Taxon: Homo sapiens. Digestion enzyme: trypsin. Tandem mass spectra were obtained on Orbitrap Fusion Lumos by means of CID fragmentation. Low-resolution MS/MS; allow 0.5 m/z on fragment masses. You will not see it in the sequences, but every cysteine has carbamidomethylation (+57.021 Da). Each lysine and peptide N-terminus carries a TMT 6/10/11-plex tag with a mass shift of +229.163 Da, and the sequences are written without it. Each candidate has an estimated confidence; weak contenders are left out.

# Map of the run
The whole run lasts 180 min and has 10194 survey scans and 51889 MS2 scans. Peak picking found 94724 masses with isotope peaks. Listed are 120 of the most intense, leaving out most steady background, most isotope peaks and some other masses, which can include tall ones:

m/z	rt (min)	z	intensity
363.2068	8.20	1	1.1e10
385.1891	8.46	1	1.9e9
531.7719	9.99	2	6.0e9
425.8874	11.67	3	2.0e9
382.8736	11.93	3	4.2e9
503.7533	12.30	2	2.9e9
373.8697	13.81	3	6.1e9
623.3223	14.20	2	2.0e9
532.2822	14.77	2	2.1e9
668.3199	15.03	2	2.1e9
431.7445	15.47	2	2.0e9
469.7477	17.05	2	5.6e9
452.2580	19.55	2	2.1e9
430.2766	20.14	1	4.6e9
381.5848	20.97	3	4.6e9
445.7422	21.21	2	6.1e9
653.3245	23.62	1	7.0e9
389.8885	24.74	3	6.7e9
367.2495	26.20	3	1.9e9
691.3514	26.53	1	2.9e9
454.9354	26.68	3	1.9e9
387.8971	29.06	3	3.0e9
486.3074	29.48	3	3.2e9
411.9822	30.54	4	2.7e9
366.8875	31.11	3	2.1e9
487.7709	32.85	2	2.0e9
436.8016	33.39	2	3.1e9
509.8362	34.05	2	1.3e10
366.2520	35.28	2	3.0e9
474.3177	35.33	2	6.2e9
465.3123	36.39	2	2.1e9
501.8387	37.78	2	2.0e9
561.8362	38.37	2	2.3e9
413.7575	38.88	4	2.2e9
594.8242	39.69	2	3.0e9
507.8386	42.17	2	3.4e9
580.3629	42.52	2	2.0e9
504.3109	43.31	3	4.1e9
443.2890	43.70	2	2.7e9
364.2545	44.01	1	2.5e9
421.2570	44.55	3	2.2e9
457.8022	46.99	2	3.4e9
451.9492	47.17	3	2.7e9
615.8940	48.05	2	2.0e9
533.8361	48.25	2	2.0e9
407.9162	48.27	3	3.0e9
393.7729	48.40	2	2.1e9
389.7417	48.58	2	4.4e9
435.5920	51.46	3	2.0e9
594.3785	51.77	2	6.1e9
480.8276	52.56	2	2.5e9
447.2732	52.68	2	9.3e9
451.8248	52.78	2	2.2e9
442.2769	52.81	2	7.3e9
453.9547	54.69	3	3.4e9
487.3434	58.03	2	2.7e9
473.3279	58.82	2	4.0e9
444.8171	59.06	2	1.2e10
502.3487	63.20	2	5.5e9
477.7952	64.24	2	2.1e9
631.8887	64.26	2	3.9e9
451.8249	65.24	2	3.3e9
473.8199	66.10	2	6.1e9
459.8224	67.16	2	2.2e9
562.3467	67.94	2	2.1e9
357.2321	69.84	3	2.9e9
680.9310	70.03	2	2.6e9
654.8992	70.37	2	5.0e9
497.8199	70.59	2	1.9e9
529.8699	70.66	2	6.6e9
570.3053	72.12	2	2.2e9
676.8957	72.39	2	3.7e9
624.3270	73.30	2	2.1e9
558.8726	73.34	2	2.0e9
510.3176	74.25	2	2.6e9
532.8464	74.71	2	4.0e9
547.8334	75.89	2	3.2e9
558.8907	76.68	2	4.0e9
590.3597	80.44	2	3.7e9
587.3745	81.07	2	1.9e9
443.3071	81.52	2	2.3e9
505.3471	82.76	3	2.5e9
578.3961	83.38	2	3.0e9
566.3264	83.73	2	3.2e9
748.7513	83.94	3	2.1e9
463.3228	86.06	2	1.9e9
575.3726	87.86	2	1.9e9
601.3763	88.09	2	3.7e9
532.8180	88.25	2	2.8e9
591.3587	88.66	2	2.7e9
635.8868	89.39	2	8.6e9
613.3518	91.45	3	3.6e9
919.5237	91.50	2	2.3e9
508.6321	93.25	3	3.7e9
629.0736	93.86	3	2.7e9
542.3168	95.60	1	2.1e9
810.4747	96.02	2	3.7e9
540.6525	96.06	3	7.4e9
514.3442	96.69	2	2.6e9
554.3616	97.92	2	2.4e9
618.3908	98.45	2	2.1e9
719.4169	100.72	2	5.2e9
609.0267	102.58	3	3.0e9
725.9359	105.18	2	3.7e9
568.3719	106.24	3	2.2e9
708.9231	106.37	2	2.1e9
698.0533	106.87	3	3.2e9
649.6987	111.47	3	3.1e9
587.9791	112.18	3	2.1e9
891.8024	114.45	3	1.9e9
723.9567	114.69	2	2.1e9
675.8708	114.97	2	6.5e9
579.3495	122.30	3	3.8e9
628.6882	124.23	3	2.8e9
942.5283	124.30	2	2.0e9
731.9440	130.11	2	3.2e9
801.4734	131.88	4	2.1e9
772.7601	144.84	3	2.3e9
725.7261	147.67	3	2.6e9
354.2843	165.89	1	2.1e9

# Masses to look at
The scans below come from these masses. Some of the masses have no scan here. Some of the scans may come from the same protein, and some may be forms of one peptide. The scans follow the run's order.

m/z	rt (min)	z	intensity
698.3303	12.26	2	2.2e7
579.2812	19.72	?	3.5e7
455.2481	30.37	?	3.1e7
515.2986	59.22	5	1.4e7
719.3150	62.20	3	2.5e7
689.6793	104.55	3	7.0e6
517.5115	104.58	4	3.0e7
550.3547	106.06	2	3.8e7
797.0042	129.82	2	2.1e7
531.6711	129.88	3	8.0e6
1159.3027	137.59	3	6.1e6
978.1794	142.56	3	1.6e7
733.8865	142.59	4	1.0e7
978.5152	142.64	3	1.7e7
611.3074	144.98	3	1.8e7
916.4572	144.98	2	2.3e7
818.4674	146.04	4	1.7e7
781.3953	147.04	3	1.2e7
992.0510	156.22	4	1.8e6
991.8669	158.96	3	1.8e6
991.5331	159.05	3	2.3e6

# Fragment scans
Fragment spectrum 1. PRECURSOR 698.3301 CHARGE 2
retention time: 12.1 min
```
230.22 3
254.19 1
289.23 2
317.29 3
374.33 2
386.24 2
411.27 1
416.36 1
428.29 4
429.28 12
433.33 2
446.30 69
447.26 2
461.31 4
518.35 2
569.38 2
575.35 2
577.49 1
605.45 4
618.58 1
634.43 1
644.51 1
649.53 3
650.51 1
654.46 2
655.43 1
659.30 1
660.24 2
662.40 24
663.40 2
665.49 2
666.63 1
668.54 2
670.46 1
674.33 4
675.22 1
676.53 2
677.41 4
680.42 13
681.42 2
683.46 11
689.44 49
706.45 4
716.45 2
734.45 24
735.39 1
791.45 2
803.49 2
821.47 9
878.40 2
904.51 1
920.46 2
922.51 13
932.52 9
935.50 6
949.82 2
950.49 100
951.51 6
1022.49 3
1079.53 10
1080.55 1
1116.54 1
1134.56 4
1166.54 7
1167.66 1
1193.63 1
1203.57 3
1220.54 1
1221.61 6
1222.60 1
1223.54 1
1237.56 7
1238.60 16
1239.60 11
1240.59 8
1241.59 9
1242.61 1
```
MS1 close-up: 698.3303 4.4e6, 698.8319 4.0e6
Peak identities: y4 = 446.30; y5 = 575.35; y6 = 662.40; y7 = 791.45; y8 = 878.40; y9 = 935.50; y10 = 1022.49; y11 = 1079.53; b1 = 317.29; b2 = 374.33; b3 = 461.31; b4 = 518.35; b5 = 605.45; b6 = 734.45; b7 = 821.47; b8 = 950.49; b10 = 1134.56; b11 = 1221.61; y4-H2O = 428.29; y4-NH3 = 429.28; b6-H2O = 716.45; b8-H2O = 932.52; b11-H2O = 1203.57; a6 = 706.45; a8 = 922.51; p-H2O(2+) = 689.44; y4 M+1 = 447.26; y6 M+1 = 663.40; b6 M+1 = 735.39; b8 M+1 = 951.51; y11 M+1 = 1080.55; b11 M+1 = 1222.60
Candidate peptides:
#1 SGSGSESEPSSR	99%

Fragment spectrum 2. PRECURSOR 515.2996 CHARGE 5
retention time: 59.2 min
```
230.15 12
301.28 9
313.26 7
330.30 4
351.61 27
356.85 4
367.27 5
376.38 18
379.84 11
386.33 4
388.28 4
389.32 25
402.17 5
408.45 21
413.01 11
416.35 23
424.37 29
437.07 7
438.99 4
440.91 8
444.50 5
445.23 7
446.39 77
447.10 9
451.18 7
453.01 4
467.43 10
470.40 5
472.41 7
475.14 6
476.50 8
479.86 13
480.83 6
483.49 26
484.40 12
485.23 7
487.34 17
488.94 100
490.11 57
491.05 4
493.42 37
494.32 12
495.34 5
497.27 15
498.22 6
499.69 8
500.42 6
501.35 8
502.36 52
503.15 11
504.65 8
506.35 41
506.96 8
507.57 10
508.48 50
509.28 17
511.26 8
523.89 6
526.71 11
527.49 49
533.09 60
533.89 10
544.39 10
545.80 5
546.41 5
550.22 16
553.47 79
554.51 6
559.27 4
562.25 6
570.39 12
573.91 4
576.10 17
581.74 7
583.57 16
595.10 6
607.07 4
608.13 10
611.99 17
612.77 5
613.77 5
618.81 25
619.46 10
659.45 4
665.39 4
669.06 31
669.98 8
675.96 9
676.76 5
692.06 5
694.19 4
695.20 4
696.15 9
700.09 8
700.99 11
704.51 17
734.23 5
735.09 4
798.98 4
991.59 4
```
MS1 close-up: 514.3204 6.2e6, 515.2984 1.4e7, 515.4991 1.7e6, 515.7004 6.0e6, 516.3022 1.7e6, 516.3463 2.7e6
Peak identities: y1 = 376.38; y3(2+) = 424.37; y4(2+) = 488.94; y5(2+) = 553.47; y6(2+) = 618.81; y7(2+) = 675.96; y8(2+) = 704.51; b1 = 367.27; b6(2+) = 583.57; b7(2+) = 611.99; b7(3+) = 408.45; b8(2+) = 669.06; b8(3+) = 446.39; b10(2+) = 798.98; b10(3+) = 533.09
Candidate peptides:
#1 HVNKDLGNMEENKK	98%

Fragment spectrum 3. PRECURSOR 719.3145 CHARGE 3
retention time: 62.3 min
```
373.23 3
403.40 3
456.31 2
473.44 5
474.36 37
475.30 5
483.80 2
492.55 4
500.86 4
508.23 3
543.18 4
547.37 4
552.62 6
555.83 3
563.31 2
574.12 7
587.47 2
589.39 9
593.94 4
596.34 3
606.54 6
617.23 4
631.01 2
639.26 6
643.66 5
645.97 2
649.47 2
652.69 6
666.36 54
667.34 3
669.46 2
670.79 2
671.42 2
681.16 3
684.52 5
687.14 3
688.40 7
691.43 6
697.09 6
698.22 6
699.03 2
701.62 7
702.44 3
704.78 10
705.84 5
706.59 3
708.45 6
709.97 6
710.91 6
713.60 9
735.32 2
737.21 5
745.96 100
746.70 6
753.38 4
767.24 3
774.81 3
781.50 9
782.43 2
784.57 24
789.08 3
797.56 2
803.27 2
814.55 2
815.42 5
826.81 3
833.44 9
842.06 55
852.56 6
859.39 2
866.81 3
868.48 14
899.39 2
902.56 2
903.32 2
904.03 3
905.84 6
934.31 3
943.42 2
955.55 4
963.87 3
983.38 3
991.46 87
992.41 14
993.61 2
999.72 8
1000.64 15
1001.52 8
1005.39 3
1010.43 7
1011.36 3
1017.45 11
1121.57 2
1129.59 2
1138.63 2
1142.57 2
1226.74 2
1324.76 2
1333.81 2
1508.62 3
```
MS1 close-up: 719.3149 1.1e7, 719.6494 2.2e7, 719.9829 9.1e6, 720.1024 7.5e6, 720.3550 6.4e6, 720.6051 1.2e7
Peak identities: y6 = 666.36; y7 = 781.50; y8 = 852.56; y10 = 1010.43; y11 = 1138.63; y12 = 1324.76; y14(2+) = 784.57; y15(2+) = 842.06; b2 = 474.36; b3 = 589.39; b10(2+) = 688.40; b11(2+) = 745.96; b14(2+) = 868.48; b16(2+) = 991.46; b6-H2O = 1000.64; p-H2O(3+) = 713.60; b2 M+1 = 475.30; y6 M+1 = 667.34; y7 M+1 = 782.43; y10 M+1 = 1011.36
Candidate peptides:
#1 EDDRSWQGTADGGMMDR	99%

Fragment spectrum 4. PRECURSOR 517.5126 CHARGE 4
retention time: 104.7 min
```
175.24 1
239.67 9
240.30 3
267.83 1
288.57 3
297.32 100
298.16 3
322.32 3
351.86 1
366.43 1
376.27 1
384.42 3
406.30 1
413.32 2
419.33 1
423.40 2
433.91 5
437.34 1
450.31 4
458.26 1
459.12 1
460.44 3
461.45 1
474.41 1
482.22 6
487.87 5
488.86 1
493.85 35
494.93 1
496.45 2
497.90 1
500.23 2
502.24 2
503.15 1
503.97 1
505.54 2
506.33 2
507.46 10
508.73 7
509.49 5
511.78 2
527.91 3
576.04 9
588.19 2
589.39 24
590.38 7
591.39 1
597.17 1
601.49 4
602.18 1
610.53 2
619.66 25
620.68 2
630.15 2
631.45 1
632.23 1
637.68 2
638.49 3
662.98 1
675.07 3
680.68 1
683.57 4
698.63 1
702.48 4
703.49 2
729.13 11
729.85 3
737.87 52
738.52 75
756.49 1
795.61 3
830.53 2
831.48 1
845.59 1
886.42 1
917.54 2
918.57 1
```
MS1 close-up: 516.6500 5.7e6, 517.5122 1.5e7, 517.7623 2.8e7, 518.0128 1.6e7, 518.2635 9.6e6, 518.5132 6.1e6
Peak identities: y2 = 322.32; y3(2+) = 239.67; y4(2+) = 297.32; y7(2+) = 433.91; y8(2+) = 507.46; y9(2+) = 576.04; y10(2+) = 619.66; y11(2+) = 683.57; y12(3+) = 493.85; b3 = 589.39; b4 = 702.48; b5 = 830.53; b6 = 917.54; b7(2+) = 527.91; b8(2+) = 601.49; b11(2+) = 737.87; b12(2+) = 795.61; b11-H2O(2+) = 729.13; b3 M+1 = 590.38; b4 M+1 = 703.49; b5 M+1 = 831.48; b6 M+1 = 918.57
Candidate peptides:
#1 LMDLQSHFGTDDRFR	99%

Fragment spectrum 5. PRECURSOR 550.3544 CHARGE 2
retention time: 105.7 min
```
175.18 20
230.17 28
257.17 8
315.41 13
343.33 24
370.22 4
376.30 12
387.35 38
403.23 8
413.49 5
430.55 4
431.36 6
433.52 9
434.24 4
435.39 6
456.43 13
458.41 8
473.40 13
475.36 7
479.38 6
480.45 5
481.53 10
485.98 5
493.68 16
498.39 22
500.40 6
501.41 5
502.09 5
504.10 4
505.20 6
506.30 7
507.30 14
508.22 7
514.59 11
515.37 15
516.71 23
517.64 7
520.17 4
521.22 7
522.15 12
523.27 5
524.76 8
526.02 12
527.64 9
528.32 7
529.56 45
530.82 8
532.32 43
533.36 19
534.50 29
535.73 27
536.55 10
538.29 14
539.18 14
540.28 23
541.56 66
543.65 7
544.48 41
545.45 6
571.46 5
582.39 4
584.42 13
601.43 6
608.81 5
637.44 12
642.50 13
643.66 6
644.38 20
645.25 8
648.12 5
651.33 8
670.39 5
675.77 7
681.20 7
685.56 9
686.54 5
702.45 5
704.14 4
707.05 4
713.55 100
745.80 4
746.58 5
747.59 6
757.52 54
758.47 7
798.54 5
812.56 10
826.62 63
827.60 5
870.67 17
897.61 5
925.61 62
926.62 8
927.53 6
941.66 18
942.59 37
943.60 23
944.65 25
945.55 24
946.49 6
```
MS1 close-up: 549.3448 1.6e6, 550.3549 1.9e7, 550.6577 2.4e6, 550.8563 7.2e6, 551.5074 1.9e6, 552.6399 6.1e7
Peak identities: y1 = 175.18; y3 = 387.35; y5 = 644.38; y6 = 757.52; b1 = 343.33; b2 = 456.43; b3 = 584.42; b4 = 713.55; b5 = 826.62; b6 = 925.61; y4-H2O = 498.39; a1 = 315.41; a4 = 685.56; p-H2O(2+) = 541.56; y5 M+1 = 645.25; y6 M+1 = 758.47; b5 M+1 = 827.60; b6 M+1 = 926.62
Candidate peptides:
#1 LLQEIVR	95%

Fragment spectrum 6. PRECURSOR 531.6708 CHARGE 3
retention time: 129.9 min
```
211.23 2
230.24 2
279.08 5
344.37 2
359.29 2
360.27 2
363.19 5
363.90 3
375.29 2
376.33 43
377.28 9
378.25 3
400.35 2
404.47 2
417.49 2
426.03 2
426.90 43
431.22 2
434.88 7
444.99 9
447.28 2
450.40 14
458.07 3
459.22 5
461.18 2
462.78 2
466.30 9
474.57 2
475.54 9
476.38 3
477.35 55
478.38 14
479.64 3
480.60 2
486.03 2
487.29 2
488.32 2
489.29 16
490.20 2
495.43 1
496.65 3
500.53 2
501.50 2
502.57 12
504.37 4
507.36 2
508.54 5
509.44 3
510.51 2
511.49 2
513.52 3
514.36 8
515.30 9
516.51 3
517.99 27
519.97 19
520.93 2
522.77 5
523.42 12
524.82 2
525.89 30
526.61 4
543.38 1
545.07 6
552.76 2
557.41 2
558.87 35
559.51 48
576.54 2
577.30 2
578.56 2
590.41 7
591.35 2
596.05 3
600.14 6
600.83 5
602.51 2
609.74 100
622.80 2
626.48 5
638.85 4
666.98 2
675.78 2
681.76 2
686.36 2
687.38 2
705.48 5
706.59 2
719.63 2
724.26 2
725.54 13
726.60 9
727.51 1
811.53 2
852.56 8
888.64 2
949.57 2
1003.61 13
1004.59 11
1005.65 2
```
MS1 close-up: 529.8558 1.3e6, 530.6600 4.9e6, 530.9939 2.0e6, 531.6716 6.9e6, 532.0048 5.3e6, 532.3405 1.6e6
Peak identities: y1 = 376.33; y2 = 477.35; y3 = 590.41; y4 = 705.48; y5(2+) = 434.88; b3 = 513.52; b4 = 626.48; b5 = 725.54; b6 = 888.64; b6(2+) = 444.99; b7 = 1003.61; b7(2+) = 502.57; b8(2+) = 558.87; b9(2+) = 609.74; y6-H2O(2+) = 475.54; p-H2O(3+) = 525.89; y1 M+1 = 377.28; y2 M+1 = 478.38; y3 M+1 = 591.35; y4 M+1 = 706.59
Candidate peptides:
#1 GIILVYDITK	99%

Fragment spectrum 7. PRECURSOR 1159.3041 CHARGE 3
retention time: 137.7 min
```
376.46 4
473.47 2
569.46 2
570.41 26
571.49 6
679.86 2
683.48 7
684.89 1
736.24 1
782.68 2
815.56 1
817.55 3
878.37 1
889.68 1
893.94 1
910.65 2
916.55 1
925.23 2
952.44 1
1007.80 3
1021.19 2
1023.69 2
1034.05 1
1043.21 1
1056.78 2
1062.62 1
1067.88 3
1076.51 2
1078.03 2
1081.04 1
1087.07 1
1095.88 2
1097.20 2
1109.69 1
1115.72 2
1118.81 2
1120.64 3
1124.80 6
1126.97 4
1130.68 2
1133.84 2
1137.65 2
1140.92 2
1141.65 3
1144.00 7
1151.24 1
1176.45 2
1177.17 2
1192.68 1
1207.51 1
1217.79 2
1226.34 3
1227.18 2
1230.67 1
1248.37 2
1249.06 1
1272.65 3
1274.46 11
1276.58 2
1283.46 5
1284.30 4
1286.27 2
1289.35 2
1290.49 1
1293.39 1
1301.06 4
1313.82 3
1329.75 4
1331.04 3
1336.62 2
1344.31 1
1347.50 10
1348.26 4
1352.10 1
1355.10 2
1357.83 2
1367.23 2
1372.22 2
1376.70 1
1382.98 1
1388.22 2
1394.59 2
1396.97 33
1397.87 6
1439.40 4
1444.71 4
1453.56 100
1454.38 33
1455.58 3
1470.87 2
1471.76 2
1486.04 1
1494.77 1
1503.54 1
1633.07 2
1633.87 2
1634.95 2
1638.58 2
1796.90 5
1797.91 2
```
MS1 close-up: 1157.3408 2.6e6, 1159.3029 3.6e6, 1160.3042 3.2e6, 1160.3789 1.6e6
Peak identities: y2 = 473.47; y3 = 570.41; y4 = 683.48; y5 = 782.68; y6 = 910.65; y7 = 1023.69; y8 = 1124.80; b10 = 1357.83; b12 = 1633.87; b12(2+) = 817.55; b13 = 1796.90; b20(2+) = 1283.46; b21(2+) = 1347.50; b22(2+) = 1396.97; b23(2+) = 1453.56; b20-H2O(2+) = 1274.46; a10 = 1329.75; y3 M+1 = 571.49; b12 M+1 = 1634.95; b13 M+1 = 1797.91
Candidate peptides:
#1 TIHSEQAVFDIYYPTEQVTIQVLPPK as its M+1 isotope	95%

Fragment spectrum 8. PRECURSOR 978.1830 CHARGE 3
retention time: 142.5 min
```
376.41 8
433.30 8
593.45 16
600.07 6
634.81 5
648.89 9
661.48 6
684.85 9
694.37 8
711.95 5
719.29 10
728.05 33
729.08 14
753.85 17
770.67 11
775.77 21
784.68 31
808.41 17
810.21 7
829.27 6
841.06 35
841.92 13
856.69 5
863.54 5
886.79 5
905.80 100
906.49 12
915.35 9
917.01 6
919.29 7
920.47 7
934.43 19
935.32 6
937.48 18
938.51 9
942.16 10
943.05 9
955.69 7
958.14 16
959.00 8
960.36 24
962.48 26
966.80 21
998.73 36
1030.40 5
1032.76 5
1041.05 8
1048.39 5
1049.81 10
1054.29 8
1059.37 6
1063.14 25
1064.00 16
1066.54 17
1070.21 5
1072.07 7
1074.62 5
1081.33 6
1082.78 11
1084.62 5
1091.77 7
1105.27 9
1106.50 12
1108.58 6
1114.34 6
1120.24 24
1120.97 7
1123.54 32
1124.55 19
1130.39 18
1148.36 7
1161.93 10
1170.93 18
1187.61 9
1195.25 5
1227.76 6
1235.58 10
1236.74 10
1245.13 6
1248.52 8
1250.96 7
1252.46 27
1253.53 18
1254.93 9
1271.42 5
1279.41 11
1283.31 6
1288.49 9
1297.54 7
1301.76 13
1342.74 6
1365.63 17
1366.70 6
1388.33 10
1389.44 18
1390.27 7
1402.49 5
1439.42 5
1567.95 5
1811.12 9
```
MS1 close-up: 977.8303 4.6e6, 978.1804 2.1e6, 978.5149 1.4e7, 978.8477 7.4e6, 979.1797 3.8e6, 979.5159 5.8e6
Peak identities: y1 = 376.41; y2 = 433.30; y3 = 593.45; y4 = 694.37; y5 = 808.41; y6 = 937.48; y7 = 1066.54; y8 = 1123.54; y9 = 1252.46; y10 = 1365.63; y21(2+) = 1288.49; b7 = 1084.62; b9(2+) = 648.89; b10(2+) = 684.85; b11(2+) = 728.05; b12 = 1567.95; b12(2+) = 784.68; b13(2+) = 841.06; b14(2+) = 905.80; b15(2+) = 934.43; b16(2+) = 998.73; b17(2+) = 1063.14; b18(2+) = 1120.24; b19(2+) = 1170.93; y8-NH3 = 1106.50; y9-NH3 = 1235.58; b21(2+) or y21-H2O(2+) = 1279.41; y8 M+1 = 1124.55; y9 M+1 = 1253.53; y10 M+1 = 1366.70
Candidate peptides:
#1 QCIRPAEIVASLLEGEENTCGK	98%

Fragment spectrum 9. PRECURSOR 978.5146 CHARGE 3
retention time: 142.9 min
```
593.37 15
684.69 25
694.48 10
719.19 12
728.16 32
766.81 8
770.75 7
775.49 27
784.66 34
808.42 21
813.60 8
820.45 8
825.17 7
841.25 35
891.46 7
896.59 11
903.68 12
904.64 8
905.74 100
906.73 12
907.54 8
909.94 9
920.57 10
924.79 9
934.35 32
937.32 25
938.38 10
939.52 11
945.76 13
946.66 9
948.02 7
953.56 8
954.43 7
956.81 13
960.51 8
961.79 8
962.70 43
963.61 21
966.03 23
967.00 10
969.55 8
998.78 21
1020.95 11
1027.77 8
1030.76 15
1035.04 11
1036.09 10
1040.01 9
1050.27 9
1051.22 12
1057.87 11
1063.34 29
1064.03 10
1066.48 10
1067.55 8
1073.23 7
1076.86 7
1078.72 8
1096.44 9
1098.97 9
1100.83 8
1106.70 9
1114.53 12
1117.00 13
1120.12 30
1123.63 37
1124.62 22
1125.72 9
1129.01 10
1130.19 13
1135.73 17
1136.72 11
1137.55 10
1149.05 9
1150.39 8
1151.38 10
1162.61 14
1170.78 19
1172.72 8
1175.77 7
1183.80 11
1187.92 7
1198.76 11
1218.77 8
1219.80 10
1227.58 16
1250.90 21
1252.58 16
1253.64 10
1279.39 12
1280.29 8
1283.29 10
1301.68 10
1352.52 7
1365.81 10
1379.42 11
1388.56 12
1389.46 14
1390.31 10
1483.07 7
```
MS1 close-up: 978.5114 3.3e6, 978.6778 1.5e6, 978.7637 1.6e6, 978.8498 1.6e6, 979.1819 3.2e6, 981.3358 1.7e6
Peak identities: y3 = 593.37; y4 = 694.48; y5 = 808.42; y7 = 1066.48; y8 = 1123.63; y9 = 1252.58; y10 = 1365.81; b11(2+) = 728.16; b12(2+) = 784.66; b13(2+) = 841.25; b14(2+) = 905.74; b15(2+) = 934.35; b16(2+) = 998.78; b17(2+) = 1063.34; b18(2+) = 1120.12; b19(2+) = 1170.78; b20(2+) = 1250.90; b21(2+) or y21-H2O(2+) = 1279.39; y8 M+1 = 1124.62; y9 M+1 = 1253.64
Candidate peptides:
#1 QCIRPAEIVASLLEGEENTCGK as its M+1 isotope	98%

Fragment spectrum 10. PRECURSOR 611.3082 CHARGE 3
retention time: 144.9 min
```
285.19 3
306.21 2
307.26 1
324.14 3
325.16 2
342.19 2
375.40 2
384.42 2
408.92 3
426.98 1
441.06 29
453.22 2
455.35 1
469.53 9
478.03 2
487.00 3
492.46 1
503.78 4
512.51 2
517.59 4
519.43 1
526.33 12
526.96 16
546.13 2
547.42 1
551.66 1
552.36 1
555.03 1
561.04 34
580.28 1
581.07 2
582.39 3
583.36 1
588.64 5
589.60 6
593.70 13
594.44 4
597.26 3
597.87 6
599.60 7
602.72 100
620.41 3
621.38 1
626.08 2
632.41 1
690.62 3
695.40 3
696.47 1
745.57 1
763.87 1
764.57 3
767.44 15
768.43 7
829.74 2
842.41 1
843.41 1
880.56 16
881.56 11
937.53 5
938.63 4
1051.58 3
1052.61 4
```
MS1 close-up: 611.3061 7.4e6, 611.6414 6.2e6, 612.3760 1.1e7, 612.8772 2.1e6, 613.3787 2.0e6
Peak identities: y3 = 453.22; y4 = 582.39; y5 = 695.40; y4 M+1 = 583.36; y5 M+1 = 696.47
Candidate peptides:
#1 DTGELASSFLEFMR	90%

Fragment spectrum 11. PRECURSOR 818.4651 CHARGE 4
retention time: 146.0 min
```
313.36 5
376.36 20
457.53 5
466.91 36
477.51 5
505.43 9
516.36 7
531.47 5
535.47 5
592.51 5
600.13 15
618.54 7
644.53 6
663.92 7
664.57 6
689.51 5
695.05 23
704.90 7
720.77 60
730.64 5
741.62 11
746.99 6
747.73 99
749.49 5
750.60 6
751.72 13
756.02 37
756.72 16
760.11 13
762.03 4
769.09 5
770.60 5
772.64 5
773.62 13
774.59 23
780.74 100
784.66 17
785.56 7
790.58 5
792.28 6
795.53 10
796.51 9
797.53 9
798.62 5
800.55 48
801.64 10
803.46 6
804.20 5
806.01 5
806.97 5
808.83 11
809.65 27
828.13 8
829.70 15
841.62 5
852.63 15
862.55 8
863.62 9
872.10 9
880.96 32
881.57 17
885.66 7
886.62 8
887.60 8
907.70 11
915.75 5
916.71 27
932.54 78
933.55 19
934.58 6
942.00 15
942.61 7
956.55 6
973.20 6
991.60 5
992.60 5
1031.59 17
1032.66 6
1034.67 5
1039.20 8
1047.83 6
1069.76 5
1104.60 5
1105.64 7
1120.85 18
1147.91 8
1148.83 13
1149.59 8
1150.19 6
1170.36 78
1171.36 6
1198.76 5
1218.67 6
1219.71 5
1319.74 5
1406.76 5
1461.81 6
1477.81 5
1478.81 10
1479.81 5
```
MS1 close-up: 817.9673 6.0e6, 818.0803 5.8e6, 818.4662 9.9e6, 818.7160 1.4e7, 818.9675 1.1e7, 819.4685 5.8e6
Peak identities: y1 = 376.36; y2 = 477.51; y3 = 592.51; y6 = 932.54; y6(2+) = 466.91; y7 = 1031.59; y8(2+) = 695.05; y9(2+) = 751.72; y11(2+) = 852.63; y12(2+) = 880.96; y13(2+) = 916.71; y14(2+) = 973.20; b5 = 770.60; b6 = 841.62; b7 = 956.55; b8 = 1069.76; b9 = 1198.76; b9(2+) = 600.13; b12(2+) = 756.02; b13(2+) = 784.66; b14(2+) = 828.13; b15(2+) = 885.66; b16(2+) = 942.00; b17(2+) = 1120.85; b18(2+) = 1170.36; y13-H2O(2+) = 907.70; y12-H2O(2+) or y20(3+) = 872.10; y6 M+1 = 933.55; y7 M+1 = 1032.66
Candidate peptides:
#1 VNLTLADLEQLAGSDLKVPNEDTK	99%

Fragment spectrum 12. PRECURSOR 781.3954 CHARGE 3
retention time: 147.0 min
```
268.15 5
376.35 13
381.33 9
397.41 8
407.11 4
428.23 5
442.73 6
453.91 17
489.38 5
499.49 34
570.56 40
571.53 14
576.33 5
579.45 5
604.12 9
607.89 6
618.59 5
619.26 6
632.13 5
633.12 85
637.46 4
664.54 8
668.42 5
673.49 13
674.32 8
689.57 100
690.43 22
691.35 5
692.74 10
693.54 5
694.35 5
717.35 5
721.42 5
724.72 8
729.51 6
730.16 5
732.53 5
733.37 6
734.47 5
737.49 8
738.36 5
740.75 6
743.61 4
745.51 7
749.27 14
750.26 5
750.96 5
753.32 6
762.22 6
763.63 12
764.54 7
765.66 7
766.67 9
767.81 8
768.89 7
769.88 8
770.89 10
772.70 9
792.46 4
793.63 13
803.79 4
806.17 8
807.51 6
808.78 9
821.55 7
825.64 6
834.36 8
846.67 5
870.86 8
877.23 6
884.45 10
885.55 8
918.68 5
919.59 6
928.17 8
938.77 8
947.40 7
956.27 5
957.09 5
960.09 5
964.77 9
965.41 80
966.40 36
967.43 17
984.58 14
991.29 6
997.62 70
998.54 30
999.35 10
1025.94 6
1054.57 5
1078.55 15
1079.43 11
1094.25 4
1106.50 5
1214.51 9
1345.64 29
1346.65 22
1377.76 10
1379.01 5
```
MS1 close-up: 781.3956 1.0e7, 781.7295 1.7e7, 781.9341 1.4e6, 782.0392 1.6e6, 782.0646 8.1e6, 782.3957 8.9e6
Peak identities: y3 = 407.11; y8 = 965.41; y9 = 1078.55; y12 = 1345.64; b4 = 570.56; b7 = 884.45; b8 = 997.62; b8(2+) = 499.49; b10(2+) = 576.33; b11(2+) = 633.12; b12 = 1377.76; b12(2+) = 689.57; y8-H2O = 947.40; b14-H2O(2+) = 793.63; b4 M+1 = 571.53; y8 M+1 = 966.40; b8 M+1 = 998.54; y9 M+1 = 1079.43; y12 M+1 = 1346.65
Candidate peptides:
#1 GLGLPGCIPGLLPENSMDCI	90%

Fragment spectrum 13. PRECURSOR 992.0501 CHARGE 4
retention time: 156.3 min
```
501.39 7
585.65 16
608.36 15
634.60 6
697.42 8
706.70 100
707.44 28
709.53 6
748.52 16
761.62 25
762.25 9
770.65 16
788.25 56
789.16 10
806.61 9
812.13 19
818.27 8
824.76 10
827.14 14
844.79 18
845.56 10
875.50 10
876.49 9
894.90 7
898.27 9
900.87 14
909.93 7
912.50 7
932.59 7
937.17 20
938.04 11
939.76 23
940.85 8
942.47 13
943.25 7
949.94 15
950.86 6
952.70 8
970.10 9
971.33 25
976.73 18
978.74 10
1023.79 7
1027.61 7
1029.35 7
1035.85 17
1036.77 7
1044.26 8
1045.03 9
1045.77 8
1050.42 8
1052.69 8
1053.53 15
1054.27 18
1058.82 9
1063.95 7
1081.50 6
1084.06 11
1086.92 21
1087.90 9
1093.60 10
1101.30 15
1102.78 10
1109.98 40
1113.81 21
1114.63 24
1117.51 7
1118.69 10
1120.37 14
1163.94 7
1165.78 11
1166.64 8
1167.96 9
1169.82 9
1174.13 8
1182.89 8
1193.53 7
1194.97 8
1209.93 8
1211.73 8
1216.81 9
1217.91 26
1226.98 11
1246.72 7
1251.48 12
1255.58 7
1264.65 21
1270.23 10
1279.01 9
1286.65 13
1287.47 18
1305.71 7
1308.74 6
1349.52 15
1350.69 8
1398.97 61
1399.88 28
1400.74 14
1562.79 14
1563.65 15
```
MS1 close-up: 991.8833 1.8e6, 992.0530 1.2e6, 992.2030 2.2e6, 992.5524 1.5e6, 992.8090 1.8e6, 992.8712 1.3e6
Peak identities: y3 = 608.36; y4 = 707.44; y5 = 806.61; y8 = 1169.82; y14(2+) = 939.76; y17(2+) = 1109.98; y20(2+) = 1287.47; b4 = 748.52; b8 = 1264.65; b20(2+) = 1349.52; b21(2+) = 1398.97; b7-H2O = 1118.69; b8-H2O = 1246.72
Candidate peptides:
#1 YILEQFLQQELLINITEHELVPEHVVMTK	99%

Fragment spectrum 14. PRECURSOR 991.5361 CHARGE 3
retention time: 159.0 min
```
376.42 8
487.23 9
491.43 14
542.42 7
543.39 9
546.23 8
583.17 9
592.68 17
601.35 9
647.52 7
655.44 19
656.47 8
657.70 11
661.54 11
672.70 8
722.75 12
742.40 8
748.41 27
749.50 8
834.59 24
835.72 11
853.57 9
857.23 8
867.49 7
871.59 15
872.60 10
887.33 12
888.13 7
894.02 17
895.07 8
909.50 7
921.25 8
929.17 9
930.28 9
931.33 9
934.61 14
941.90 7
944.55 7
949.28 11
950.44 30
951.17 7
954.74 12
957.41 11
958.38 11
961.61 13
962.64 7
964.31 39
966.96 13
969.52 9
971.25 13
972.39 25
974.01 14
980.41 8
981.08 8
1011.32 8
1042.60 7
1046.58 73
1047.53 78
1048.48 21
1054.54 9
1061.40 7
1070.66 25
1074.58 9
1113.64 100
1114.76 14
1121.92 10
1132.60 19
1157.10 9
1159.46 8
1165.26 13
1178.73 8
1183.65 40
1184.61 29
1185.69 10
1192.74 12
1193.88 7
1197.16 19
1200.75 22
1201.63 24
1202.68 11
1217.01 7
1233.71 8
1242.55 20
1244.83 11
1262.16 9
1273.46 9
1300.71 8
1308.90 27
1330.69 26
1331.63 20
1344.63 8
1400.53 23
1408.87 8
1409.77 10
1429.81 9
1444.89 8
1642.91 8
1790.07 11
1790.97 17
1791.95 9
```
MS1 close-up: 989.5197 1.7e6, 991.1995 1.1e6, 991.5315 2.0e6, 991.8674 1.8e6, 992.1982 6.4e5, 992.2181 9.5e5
Peak identities: y7 = 834.59; y9 = 1046.58; y10 = 1183.65; y11 = 1330.69; y12(2+) = 722.75; y20(2+) = 1159.46; b3 = 542.42; b4 = 655.44; b5 = 742.40; b6 = 871.59; b9 = 1200.75; b13 = 1642.91; b14 = 1790.07; b15(2+) = 964.31; y18-H2O(2+) = 1042.60; b6-H2O = 853.57; b4 M+1 = 656.47; y7 M+1 = 835.72; b6 M+1 = 872.60; y10 M+1 = 1184.61; y11 M+1 = 1331.63
Candidate peptides:
#1 QALLSETLDLSELFHPDTFLNALR	99%

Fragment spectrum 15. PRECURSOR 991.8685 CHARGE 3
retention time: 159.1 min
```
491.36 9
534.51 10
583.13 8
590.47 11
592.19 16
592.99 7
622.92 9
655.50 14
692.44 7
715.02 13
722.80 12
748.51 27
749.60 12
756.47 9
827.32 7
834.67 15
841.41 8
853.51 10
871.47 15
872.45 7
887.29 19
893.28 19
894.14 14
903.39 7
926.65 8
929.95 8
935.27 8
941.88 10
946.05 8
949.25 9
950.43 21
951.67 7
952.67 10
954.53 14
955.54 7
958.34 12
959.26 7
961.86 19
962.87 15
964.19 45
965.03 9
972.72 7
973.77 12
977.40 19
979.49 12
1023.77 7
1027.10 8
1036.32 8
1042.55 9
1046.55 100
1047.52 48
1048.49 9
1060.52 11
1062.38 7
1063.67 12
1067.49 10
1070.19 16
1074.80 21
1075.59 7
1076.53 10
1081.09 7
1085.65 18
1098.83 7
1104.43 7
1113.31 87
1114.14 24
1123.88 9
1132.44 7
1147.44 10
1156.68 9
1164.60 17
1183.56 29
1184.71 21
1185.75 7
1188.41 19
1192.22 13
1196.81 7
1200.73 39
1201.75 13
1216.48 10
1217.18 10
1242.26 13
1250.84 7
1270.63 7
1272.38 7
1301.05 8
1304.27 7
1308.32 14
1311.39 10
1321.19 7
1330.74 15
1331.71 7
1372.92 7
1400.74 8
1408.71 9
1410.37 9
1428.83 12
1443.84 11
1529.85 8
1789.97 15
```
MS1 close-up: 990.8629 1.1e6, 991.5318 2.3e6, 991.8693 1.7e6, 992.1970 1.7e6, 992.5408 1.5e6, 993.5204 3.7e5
Peak identities: y9 = 1046.55; y10 = 1183.56; y11 = 1330.74; y12 = 1443.84; y15(2+) = 887.29; y21(2+) = 1216.48; y23(2+) = 1308.32; b4 = 655.50; b6 = 871.47; b8 = 1085.65; b9 = 1200.73; b11 = 1400.74; b12 = 1529.85; b14 = 1789.97; b15(2+) = 964.19; b17(2+) = 1070.19; b20(2+) = 1250.84; y18-H2O(2+) = 1042.55; b6-H2O = 853.51; b7-H2O = 954.53; b12-H2O(2+) = 756.47; b6 M+1 = 872.45; y9 M+1 = 1047.52; y10 M+1 = 1184.71; b9 M+1 = 1201.75; y11 M+1 = 1331.71
Candidate peptides:
#1 QALLSETLDLSELFHPDTFLNALR as its M+1 isotope	99%

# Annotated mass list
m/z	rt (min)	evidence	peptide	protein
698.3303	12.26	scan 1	SGSGSESEPSSR	DVL2
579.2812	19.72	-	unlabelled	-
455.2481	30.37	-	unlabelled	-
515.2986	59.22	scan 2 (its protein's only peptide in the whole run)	HVNKDLGNMEENKK	ALCAM (rests on one peptide)
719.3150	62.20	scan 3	EDDRSWQGTADGGMMDR	SAFB
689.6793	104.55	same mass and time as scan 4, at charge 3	LMDLQSHFGTDDRFR	NOL8
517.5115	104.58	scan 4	LMDLQSHFGTDDRFR	NOL8
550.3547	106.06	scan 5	LLQEIVR	VIRMA
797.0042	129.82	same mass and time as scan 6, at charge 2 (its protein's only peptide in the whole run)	GIILVYDITK	RAB12 (rests on one peptide)
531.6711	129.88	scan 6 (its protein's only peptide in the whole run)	GIILVYDITK	RAB12 (rests on one peptide)
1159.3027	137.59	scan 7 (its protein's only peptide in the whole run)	TIHSEQAVFDIYYPTEQVTIQVLPPK as its M+1 isotope	ALCAM (rests on one peptide)
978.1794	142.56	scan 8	QCIRPAEIVASLLEGEENTCGK	NOL8
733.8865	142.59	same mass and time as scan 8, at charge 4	QCIRPAEIVASLLEGEENTCGK	NOL8
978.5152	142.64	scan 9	QCIRPAEIVASLLEGEENTCGK as its M+1 isotope	NOL8
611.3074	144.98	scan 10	DTGELASSFLEFMR	VIRMA
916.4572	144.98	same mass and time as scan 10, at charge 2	DTGELASSFLEFMR	VIRMA
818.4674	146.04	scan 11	VNLTLADLEQLAGSDLKVPNEDTK	NOL8
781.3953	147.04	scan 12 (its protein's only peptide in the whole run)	GLGLPGCIPGLLPENSMDCI	ASF1B (rests on one peptide)
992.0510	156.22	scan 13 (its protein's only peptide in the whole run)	YILEQFLQQELLINITEHELVPEHVVMTK	POLR2E (rests on one peptide)
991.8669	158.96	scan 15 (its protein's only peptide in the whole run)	QALLSETLDLSELFHPDTFLNALR as its M+1 isotope	DYNC2H1 (rests on one peptide)
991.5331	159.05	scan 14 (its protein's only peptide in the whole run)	QALLSETLDLSELFHPDTFLNALR	DYNC2H1 (rests on one peptide)

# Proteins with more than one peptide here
- Scans 2 and 7: 2 peptides of CD166 antigen (ALCAM, Q13740). These scans cover residues 232-257 and 560-573 of its 583 residues.
- Scans 4, 8, 9 and 11: 3 peptides of Nucleolar protein 8 (NOL8, Q76FK4). These scans cover residues 484-507, 537-558 and 866-880 of its 1167 residues.
- Scans 5 and 10: 2 peptides of Protein virilizer homolog (VIRMA, Q69YN4). These scans cover residues 1157-1163 and 1389-1402 of its 1812 residues.